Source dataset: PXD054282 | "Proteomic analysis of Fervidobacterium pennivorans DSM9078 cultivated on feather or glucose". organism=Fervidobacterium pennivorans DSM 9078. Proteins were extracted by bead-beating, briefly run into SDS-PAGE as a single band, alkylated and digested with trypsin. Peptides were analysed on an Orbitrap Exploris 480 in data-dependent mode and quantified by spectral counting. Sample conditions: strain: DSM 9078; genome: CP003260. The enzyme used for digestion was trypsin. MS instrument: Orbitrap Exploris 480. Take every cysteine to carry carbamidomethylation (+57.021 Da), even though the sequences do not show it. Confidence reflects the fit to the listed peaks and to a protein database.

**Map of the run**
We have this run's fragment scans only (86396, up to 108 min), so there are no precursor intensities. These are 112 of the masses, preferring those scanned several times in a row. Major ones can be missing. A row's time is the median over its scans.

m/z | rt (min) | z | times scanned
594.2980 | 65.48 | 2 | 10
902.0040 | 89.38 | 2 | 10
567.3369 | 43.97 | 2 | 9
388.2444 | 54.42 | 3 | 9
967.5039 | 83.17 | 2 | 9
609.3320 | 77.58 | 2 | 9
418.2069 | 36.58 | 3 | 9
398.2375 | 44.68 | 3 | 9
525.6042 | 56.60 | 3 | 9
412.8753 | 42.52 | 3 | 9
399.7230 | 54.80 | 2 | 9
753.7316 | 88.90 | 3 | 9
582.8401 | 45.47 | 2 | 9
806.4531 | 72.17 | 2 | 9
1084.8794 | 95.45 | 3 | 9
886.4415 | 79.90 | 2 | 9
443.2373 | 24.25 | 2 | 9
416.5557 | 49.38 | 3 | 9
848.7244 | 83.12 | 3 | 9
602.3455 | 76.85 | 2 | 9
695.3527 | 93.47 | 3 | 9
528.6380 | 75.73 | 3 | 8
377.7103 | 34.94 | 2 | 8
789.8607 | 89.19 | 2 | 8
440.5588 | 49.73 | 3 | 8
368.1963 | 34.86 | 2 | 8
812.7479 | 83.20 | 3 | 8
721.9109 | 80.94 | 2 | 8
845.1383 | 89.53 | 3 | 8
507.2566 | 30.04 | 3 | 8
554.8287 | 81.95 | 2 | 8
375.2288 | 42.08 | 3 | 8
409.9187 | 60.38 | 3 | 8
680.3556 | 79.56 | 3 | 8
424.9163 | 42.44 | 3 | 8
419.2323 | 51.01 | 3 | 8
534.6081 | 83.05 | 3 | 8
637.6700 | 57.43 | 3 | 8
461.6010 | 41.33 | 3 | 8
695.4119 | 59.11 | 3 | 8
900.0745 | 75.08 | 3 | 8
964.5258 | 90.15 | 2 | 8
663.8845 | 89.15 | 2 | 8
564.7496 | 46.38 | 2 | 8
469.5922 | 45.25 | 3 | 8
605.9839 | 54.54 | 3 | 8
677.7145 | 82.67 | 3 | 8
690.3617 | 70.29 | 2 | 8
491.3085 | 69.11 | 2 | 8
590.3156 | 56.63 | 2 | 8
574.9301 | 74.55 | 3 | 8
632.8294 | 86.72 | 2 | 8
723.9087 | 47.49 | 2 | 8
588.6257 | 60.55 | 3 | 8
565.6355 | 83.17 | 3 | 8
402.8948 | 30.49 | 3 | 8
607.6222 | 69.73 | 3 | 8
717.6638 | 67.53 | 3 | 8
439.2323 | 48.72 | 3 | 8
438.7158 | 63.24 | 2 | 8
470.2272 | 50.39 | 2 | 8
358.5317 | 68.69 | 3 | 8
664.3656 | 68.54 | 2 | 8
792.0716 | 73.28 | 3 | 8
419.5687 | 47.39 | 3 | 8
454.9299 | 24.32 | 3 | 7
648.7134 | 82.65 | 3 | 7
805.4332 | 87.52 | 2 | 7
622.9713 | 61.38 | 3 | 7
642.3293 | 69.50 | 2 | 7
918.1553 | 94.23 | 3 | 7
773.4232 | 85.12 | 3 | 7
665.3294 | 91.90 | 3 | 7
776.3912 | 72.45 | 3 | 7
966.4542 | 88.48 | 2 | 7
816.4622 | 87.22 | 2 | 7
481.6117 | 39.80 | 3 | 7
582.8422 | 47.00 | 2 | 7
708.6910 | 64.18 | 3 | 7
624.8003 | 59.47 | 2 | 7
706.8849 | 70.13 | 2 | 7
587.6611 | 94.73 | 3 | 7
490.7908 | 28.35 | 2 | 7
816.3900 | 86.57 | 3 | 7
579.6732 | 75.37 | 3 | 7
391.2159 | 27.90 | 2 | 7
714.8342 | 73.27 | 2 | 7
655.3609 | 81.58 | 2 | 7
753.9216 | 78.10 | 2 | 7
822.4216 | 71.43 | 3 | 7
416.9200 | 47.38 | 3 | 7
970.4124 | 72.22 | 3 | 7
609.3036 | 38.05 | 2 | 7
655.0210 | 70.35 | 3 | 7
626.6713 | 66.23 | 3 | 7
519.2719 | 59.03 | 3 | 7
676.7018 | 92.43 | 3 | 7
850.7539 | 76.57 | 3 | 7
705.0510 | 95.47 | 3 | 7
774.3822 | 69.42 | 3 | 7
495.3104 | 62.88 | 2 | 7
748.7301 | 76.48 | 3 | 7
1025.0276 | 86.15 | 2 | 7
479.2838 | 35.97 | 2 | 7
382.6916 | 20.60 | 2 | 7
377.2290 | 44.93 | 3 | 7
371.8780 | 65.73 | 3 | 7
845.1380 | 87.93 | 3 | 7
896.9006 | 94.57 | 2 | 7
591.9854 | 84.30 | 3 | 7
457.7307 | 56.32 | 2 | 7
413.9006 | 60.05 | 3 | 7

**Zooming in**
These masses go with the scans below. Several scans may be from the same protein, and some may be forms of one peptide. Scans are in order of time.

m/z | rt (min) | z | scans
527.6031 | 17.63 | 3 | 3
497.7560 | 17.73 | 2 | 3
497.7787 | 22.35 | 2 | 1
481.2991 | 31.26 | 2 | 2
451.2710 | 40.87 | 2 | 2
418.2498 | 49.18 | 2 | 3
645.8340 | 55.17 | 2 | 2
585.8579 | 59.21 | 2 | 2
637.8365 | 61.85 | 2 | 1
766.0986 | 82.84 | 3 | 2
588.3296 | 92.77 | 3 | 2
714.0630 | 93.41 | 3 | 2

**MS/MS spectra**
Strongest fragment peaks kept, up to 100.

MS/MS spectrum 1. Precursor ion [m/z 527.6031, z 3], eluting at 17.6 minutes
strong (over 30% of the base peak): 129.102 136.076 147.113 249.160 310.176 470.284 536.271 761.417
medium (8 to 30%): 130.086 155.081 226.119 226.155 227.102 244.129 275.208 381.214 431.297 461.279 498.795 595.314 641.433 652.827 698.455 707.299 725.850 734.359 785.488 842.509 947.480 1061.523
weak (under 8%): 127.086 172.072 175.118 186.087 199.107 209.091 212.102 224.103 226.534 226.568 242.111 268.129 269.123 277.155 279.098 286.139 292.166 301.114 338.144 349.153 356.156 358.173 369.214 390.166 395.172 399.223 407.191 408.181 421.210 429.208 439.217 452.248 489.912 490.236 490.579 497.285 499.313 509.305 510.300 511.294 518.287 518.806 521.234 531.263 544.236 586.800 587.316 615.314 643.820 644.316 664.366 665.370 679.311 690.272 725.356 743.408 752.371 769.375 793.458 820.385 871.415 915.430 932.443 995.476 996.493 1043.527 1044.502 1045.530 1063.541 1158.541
Peak identities: -
Sequences that fit: unknown

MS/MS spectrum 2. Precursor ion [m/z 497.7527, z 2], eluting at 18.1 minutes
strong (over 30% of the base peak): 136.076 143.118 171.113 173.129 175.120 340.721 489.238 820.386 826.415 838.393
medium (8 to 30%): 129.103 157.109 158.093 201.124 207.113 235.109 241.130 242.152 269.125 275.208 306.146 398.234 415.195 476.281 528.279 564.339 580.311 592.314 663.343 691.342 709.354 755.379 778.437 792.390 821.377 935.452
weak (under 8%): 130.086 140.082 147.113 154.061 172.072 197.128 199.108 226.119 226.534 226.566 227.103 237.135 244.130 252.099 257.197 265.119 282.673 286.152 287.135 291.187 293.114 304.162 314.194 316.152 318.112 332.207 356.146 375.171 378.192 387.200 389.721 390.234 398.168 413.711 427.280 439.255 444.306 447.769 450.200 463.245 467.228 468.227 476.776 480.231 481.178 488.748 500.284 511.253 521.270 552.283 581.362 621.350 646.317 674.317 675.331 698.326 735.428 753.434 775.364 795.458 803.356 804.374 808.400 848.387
Peak identities: y1 +R (175.12); y2 +E (304.16); y3 +Y (467.23); y4 +L (580.31); y5 +E (709.35); y6 +E (838.39); b2 +RE (286.15); b3 +E (415.20); b4 +L (528.28); b5 +Y (691.34); b6 +E (820.39); y1-H2O (157.11); y1-NH3 (158.09); y2-NH3 (287.14); y3-NH3 (450.20); y6-NH3 (821.38); b2-NH3 (269.13); b3-NH3 (398.17); b4-NH3 (511.25); b5-NH3 (674.32); b6-NH3 (803.36); a3 (387.20); a4 (500.28); a5 (663.34); a6 (792.39); precursor-H2O^2+ (488.75); precursor-NH3^2+ (489.24); immonium Y (136.08)
Sequences that fit: {"REELYER": "firm, 99%"}

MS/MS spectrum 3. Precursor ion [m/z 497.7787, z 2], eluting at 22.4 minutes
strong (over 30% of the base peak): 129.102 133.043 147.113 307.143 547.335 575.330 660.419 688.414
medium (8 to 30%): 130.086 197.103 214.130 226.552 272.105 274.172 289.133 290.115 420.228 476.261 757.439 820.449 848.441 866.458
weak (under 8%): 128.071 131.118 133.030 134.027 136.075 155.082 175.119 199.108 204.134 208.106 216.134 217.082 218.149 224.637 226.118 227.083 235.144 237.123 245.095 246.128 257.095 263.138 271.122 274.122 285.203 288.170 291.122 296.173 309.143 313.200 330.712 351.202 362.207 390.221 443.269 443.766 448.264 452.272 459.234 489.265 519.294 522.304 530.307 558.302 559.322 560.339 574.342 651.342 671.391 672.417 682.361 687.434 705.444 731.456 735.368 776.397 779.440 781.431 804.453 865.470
Peak identities: y1 +K (147.11); y2 +C (307.14); y3 +I (420.23); y4 +V (519.29); y5 +Y (682.36); y6 +V (781.43); b2 +GR (214.13); b3 +V (313.20); b4 +Y (476.26); b5 +V (575.33); b5^2+ (288.17); b6 +I (688.41); b7 +C (848.44); y1-H2O (129.10); y1-NH3 (130.09); y2-H2O (289.13); y2-NH3 (290.12); b2-NH3 (197.10); b3-NH3 (296.17); b4-NH3 (459.23); b5-NH3 (558.30); b6-NH3 (671.39); a3 (285.20); a4 (448.26); a5 (547.34); a6 (660.42); a7 (820.45); precursor-NH3^2+ (489.27); internal-VY-CO (235.14); internal-IC-CO (246.13); internal-VY (263.14); internal-IC (274.12); internal-VYV (362.21); immonium C(cam) (133.04); immonium Y (136.08)
Sequences that fit: {"GRVYVICK": "firm, 99%"}

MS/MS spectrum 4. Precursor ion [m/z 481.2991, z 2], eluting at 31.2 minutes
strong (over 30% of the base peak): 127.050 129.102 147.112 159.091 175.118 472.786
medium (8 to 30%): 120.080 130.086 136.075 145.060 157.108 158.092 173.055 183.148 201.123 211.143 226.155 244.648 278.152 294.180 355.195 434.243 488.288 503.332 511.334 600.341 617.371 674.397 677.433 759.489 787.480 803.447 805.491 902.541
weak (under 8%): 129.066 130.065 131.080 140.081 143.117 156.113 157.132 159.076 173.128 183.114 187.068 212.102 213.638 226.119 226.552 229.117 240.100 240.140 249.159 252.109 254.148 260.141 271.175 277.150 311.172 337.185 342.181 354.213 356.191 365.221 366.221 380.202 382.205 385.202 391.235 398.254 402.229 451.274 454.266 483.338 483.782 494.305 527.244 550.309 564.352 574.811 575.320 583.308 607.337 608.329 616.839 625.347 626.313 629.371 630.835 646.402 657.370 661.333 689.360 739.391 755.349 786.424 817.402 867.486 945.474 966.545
Peak identities: y1 +R (175.12); y4 +IYL (564.35); y5 +I (677.43); y6 +Q (805.49); b3 +RQI (398.25); b4 +I (511.33); b5 +Y (674.40); b6 +L (787.48); y1-H2O (157.11); y1-NH3 (158.09); y2-NH3 (271.18); y3-NH3 (434.24); b4-NH3 (494.31); b5-NH3 (657.37); a4 (483.34); a5 (646.40); a6 (759.49); precursor-NH3^2+ (472.79); immonium Y (136.08)
Sequences that fit: {"RQIIYLR": "firm, 99%"}

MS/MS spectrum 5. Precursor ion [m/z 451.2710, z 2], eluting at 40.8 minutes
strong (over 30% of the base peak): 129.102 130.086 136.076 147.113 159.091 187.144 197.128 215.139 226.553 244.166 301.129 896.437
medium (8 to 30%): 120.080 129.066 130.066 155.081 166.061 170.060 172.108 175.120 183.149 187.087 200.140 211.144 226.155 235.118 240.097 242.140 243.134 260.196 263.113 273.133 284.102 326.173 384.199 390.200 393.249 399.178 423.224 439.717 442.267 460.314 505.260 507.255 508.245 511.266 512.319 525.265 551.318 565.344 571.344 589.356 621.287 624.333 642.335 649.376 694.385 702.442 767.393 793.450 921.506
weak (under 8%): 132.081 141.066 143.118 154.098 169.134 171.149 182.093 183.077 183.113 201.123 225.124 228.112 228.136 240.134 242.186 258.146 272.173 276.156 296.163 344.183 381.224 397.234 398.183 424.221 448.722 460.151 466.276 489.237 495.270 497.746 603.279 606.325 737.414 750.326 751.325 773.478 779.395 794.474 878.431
Peak identities: y1 +K (147.11); y2 +L (260.20); y4 +TV (460.31); y5 +E (589.36); y6 +L (702.44); y7 +A (773.48); y1-H2O (129.10); y1-NH3 (130.09); y2-H2O (242.19); y5-H2O (571.34); b2-H2O (182.09); b2-NH3 (183.08); b3-NH3 (296.16); b4-H2O (424.22); b5-H2O (525.27); b6-H2O (624.33); b7-H2O (737.41); a2 (172.11); precursor-H2O^2+ (442.27)
Sequences that fit: {"QALETVLK": "firm, 99%"}

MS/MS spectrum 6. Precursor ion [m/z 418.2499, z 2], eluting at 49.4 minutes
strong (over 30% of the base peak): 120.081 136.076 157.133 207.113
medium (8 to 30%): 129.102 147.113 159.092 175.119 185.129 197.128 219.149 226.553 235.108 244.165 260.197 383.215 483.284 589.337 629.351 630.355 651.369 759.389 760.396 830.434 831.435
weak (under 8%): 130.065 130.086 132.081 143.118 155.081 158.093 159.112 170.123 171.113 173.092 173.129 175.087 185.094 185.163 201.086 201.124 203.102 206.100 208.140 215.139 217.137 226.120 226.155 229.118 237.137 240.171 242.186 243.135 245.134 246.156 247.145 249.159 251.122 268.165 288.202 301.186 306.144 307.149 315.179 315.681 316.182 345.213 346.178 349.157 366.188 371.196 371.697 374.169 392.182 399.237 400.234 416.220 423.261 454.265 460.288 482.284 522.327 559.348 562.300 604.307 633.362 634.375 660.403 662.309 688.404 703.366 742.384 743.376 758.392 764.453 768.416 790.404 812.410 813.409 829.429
Peak identities: y1 +K (147.11); y2 +L (260.20); y3 +Y (423.26); y4 +V (522.33); y5 +E (651.37); y6 +L (764.45); b2 +AL (185.13); y1-H2O (129.10); y1-NH3 (130.09); y2-H2O (242.19); y5-H2O (633.36); a2 (157.13); internal-EVY-H2O (374.17); internal-EVY (392.18); immonium Y (136.08)
Sequences that fit: {"ALEVYLK": "good, 85%", "LAEVYIK": "speculative, 10%"}
The evidence is split between these peptides.

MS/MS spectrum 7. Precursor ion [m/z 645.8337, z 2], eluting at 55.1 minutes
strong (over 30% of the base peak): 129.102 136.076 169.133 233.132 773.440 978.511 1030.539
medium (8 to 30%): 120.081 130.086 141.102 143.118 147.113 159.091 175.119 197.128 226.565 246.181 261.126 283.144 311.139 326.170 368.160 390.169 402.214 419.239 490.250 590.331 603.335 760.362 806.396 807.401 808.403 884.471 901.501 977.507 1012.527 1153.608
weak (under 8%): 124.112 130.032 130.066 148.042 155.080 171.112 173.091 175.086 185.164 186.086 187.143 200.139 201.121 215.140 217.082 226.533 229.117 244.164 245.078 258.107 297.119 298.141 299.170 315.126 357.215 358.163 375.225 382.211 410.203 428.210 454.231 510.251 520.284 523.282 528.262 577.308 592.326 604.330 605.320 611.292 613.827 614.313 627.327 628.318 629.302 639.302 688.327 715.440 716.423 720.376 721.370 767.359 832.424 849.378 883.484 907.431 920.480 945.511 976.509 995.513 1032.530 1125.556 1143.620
Peak identities: y1 +K (147.11); y2 +V (246.18); y3 +E (375.23); y4 +D (490.25); y5 +I (603.34); y6 +L (716.42); y7 +G (773.44); y8 +Q (901.50); y9 +E (1030.54); y10 +I (1143.62); b2 +M(+15.99)I (261.13); b3 +E (390.17); b6 +QGL (688.33); y1-H2O (129.10); y1-NH3 (130.09); y3-H2O (357.22); y8-H2O (883.48); y8-NH3 (884.47); y9-H2O (1012.53); b2-CH4SO (197.13); b3-CH4SO (326.17); b4-CH4SO (454.23); a2 (233.13); internal-QGL (299.17); internal-IDE (358.16); internal-IEQG (428.21)
Sequences that fit: {"M(+15.99)IEQGLIDEVK": "firm, 99%"}

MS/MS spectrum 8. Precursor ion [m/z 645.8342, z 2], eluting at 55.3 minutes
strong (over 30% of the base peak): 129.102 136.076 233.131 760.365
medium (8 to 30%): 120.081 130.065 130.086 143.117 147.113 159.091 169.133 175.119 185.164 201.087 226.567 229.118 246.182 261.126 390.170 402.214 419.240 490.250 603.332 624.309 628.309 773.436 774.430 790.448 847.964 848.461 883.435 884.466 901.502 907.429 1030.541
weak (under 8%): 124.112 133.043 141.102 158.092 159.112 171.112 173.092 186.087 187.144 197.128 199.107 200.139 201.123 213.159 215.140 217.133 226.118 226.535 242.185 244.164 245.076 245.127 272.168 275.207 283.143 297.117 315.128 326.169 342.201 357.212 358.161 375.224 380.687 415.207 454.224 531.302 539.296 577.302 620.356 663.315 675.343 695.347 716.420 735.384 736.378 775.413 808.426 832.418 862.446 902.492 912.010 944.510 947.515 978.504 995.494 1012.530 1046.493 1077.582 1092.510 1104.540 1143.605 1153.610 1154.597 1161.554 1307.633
The same precursor as scan 7 and at about the same time. Shared peaks include scan 7's y3, y4, y5, y6, y7, y8, y9 and y10.
Peak identities: y1 +K (147.11); y2 +V (246.18); y3 +E (375.22); y4 +D (490.25); y5 +I (603.33); y6 +L (716.42); y7 +G (773.44); y8 +Q (901.50); y9 +E (1030.54); y10 +I (1143.61); b2 +M(+15.99)I (261.13); b3 +E (390.17); y1-H2O (129.10); y1-NH3 (130.09); y3-H2O (357.21); y8-NH3 (884.47); y9-H2O (1012.53); b2-CH4SO (197.13); b3-CH4SO (326.17); a2 (233.13); internal-EQG-H2O (297.12); internal-EQG (315.13); internal-LID (342.20); internal-IDE (358.16)
Sequences that fit: {"M(+15.99)IEQGLIDEVK": "firm, 99%"}

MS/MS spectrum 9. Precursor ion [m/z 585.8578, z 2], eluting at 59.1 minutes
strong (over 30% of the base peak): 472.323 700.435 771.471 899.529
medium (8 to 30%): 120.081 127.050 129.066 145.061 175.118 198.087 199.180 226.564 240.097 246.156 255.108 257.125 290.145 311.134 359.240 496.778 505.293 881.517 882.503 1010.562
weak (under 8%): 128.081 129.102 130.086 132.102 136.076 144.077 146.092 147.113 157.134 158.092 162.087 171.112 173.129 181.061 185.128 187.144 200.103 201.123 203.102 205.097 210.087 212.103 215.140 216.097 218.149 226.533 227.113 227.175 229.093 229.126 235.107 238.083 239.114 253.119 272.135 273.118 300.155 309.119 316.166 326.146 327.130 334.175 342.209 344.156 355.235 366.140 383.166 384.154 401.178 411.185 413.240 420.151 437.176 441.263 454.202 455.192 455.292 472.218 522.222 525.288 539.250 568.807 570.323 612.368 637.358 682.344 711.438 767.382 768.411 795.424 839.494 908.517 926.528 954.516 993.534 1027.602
Peak identities: y1 +L (132.10); b2 +II (227.18); b3 +Q (355.24); b5 +KE (612.37); b6 +V (711.44); b7 +Q (839.49); b8 +S (926.53); b8-H2O (908.52); a2 (199.18)
Sequences that fit: {"IIQKEVQSIL": "good, 90%"}

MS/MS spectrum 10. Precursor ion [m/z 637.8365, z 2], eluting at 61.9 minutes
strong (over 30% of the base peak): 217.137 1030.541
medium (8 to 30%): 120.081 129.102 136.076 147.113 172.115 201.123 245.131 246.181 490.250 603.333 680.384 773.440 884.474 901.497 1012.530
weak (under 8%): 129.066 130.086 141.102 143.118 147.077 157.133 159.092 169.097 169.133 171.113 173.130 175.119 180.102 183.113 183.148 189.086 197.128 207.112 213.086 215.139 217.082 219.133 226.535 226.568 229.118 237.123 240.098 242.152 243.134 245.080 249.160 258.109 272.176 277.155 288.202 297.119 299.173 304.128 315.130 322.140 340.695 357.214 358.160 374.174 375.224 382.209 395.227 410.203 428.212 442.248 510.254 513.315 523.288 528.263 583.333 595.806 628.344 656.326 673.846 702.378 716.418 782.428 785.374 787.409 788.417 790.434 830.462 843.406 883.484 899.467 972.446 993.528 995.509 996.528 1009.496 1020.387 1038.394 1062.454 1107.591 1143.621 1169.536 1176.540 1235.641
Compared with scan 7, this peptide measures about 15.99 Da lighter. The peaks in common include that scan's y3, y4, y5, y6, y7, y8, y9 and y10. Shifted by that mass: scan 7's b2 to 245.13, b3 to 374.17.
Peak identities: y1 +K (147.11); y2 +V (246.18); y3 +E (375.22); y4 +D (490.25); y5 +I (603.33); y6 +L (716.42); y7 +G (773.44); y8 +Q (901.50); y9 +E (1030.54); y10 +I (1143.62); b2 +MI (245.13); b3 +E (374.17); y1-H2O (129.10); y1-NH3 (130.09); y3-H2O (357.21); y8-H2O (883.48); y8-NH3 (884.47); y8-H2O^2+ (442.25); y9-H2O (1012.53); a2 (217.14); internal-GL-CO (143.12); internal-GL (171.11); internal-ID-CO (201.12); internal-IE-CO (215.14); internal-ID (229.12); internal-EQ-H2O (240.10); internal-IE (243.13); internal-EQ (258.11); internal-EQG-H2O (297.12); internal-QGL (299.17); internal-EQG (315.13); internal-IDE (358.16); internal-IEQG (428.21)
Sequences that fit: {"MIEQGLIDEVK": "firm, 99%"}

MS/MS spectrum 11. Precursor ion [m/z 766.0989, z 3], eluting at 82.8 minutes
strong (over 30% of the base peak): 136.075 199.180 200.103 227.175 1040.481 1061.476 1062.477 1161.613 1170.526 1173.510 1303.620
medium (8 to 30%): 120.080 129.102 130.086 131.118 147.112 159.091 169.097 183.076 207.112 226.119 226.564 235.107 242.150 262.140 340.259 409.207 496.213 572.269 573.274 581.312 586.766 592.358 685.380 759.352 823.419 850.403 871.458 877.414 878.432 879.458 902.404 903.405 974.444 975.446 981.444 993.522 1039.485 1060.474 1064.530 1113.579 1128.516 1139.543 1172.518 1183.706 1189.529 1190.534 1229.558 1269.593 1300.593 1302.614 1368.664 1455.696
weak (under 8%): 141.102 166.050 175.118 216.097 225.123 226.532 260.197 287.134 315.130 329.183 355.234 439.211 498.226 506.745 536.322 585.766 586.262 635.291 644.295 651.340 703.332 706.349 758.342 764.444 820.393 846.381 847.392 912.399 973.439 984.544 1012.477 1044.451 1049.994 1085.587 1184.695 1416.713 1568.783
Peak identities: y1 +K (147.11); y2 +L (260.20); y11 (1183.71); y11^2+ (592.36); b6 (685.38); b7 +W (871.46); b8 +L (984.54); b9 +E (1113.58); y1-H2O (129.10); y1-NH3 (130.09); a9 (1085.59); immonium F (120.08); immonium W (159.09)
Sequences that fit: {"RFPNAVWLEPGKQALETVLK": "good, 90%"}
Another precursor seems to contribute: AQSEQGELSVVMCDIDNFKK (3+), giving b2 (200.10); b3 (287.13); y4 (536.32); y7 (879.46); y8 (1039.49); y9 (1170.53); y10 (1269.59); y11 (1368.66); y12 (1455.70); y13 (1568.78)

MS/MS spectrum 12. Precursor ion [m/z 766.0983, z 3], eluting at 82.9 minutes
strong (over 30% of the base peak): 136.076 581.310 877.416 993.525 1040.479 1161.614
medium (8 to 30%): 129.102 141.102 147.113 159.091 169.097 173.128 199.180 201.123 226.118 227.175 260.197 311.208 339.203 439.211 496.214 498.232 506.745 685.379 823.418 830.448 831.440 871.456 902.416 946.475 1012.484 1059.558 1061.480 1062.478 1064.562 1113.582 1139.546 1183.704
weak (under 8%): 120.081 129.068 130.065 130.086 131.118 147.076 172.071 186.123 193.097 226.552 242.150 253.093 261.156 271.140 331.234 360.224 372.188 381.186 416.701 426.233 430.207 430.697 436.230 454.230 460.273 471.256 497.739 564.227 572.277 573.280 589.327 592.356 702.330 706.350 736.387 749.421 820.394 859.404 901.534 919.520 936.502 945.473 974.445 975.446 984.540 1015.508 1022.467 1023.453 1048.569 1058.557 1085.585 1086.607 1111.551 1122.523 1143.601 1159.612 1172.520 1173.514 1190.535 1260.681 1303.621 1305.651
The same precursor as scan 11 and at about the same time. The peaks in common include that scan's b6, b7, b8, b9, y1, y2, y11 and y11^2+.
Peak identities: y1 +K (147.11); y2 +L (260.20); y8 (901.53); y11 +PGK (1183.70); y11^2+ (592.36); b6 (685.38); b7 +W (871.46); b7^2+ (436.23); b8 +L (984.54); b9 +E (1113.58); y1-H2O (129.10); y1-NH3 (130.09); a9 (1085.59); immonium F (120.08); immonium W (159.09)
Sequences that fit: {"RFPNAVWLEPGKQALETVLK": "good, 90%"}
Another precursor seems to contribute: SLGNVIDPMEIVNK (2+), giving b2 (201.12); y2 (261.16); y3 (360.22); b4 (372.19); b5 (471.26); y7 (830.45); y8 (945.47); y9 (1058.56)

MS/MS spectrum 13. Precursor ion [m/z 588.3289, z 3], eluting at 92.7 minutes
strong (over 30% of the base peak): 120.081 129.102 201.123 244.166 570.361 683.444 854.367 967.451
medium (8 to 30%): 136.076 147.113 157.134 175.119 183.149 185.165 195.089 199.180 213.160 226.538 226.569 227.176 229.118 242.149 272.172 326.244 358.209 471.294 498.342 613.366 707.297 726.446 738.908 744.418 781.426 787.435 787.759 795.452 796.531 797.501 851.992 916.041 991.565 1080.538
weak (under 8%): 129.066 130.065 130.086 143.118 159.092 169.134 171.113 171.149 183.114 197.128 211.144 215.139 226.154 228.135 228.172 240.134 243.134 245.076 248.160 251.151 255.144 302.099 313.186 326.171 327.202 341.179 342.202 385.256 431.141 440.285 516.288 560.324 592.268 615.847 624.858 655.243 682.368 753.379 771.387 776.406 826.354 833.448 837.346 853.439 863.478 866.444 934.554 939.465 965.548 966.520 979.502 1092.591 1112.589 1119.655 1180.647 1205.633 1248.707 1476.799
Peak identities: y1 +K (147.11); y2 +P (244.17); y3 +N (358.21); y4 +L (471.29); y5 +V (570.36); y6 +I (683.44); y7 +L (796.53); b5 (592.27); b6 +D (707.30); b7 +F (854.37); b8 +I (967.45); b9 +L (1080.54); y1-H2O (129.10); y1-NH3 (130.09); y2-H2O (226.15); y3-NH3 (341.18); b2-NH3 (183.11); b7-NH3 (837.35); internal-LIV (326.24); internal-VLN (327.20); internal-IVLN (440.29); immonium F (120.08); immonium Y (136.08)
Sequences that fit: {"KANYDDFILIVLNPK": "firm, 99%"}

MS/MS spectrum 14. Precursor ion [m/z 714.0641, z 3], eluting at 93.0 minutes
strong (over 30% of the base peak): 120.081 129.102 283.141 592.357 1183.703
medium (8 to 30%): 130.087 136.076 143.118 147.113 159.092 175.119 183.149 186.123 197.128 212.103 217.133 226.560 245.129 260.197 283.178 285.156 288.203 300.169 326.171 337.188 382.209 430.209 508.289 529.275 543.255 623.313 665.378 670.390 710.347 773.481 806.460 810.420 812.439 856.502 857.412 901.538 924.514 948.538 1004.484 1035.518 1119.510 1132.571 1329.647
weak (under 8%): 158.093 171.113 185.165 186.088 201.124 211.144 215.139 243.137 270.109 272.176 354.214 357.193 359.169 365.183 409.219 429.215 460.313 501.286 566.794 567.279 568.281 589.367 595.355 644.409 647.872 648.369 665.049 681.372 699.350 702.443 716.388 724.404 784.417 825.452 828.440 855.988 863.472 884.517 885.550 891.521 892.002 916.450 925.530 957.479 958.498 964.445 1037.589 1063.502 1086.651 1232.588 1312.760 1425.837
Relative to scan 12, the neutral mass is about 156.10 Da lighter. The peaks in common include scan 12's y1, y2, y8, y11 and y11^2+. Moved by the same mass: that scan's b6 to 529.28 (b5 here), b8 to 828.44 (b7 here), b9 to 957.48 (b8 here).
Peak identities: y1 +K (147.11); y2 +L (260.20); y4 +TV (460.31); y5 +E (589.37); y6 +L (702.44); y7 +A (773.48); y8 +Q (901.54); y10 +GK (1086.65); y11 +P (1183.70); y11^2+ (592.36); y12 +E (1312.76); y13 +L (1425.84); y14^2+ +W (806.46); y15^2+ +V (855.99); y16^2+ +A (891.52); y17^2+ +N (948.54); b2 +FP (245.13); b3 +N (359.17); b4 +A (430.21); b5 +V (529.28); b7 +WL (828.44); b8 +E (957.48); y1-H2O (129.10); y1-NH3 (130.09); y8-NH3 (884.52); y12-H2O^2+ (647.87); y12-NH3^2+ (648.37); b7-H2O (810.42); a2 (217.13); a5 (501.29); internal-PNA (283.14); internal-PGK (283.18); internal-NAV (285.16); internal-AVW (357.19); internal-PNAV (382.21); internal-WLE (429.22); internal-PGKQAL (595.36); internal-PNAVWL (681.37); immonium F (120.08); immonium W (159.09)
Sequences that fit: {"FPNAVWLEPGKQALETVLK": "firm, 99%"}

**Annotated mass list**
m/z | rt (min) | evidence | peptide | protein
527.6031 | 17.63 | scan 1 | not assigned | -
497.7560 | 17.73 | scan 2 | REELYER | miaA
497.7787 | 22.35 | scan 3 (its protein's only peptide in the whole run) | GRVYVICK | rpmJ (rests on one peptide)
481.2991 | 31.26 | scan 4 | RQIIYLR | miaA
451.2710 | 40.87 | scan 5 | QALETVLK | miaA
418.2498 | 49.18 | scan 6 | ALEVYLK | miaA
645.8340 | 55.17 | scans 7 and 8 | M(+15.99)IEQGLIDEVK | miaA
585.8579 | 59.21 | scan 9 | IIQKEVQSIL | miaA
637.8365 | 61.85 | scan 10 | MIEQGLIDEVK | miaA
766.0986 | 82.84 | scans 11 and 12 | RFPNAVWLEPGKQALETVLK | miaA
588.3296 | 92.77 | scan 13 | KANYDDFILIVLNPK | miaA
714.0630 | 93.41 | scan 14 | FPNAVWLEPGKQALETVLK | miaA

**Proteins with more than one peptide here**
- Scans 2, 4, 5, 6, 7, 8, 9, 10, 11, 12, 13 and 14: 9 peptides of tRNA dimethylallyltransferase (miaA, H9UBJ9). These scans cover residues 161-167, 179-200, 208-218 and 266-302 of its 302 residues.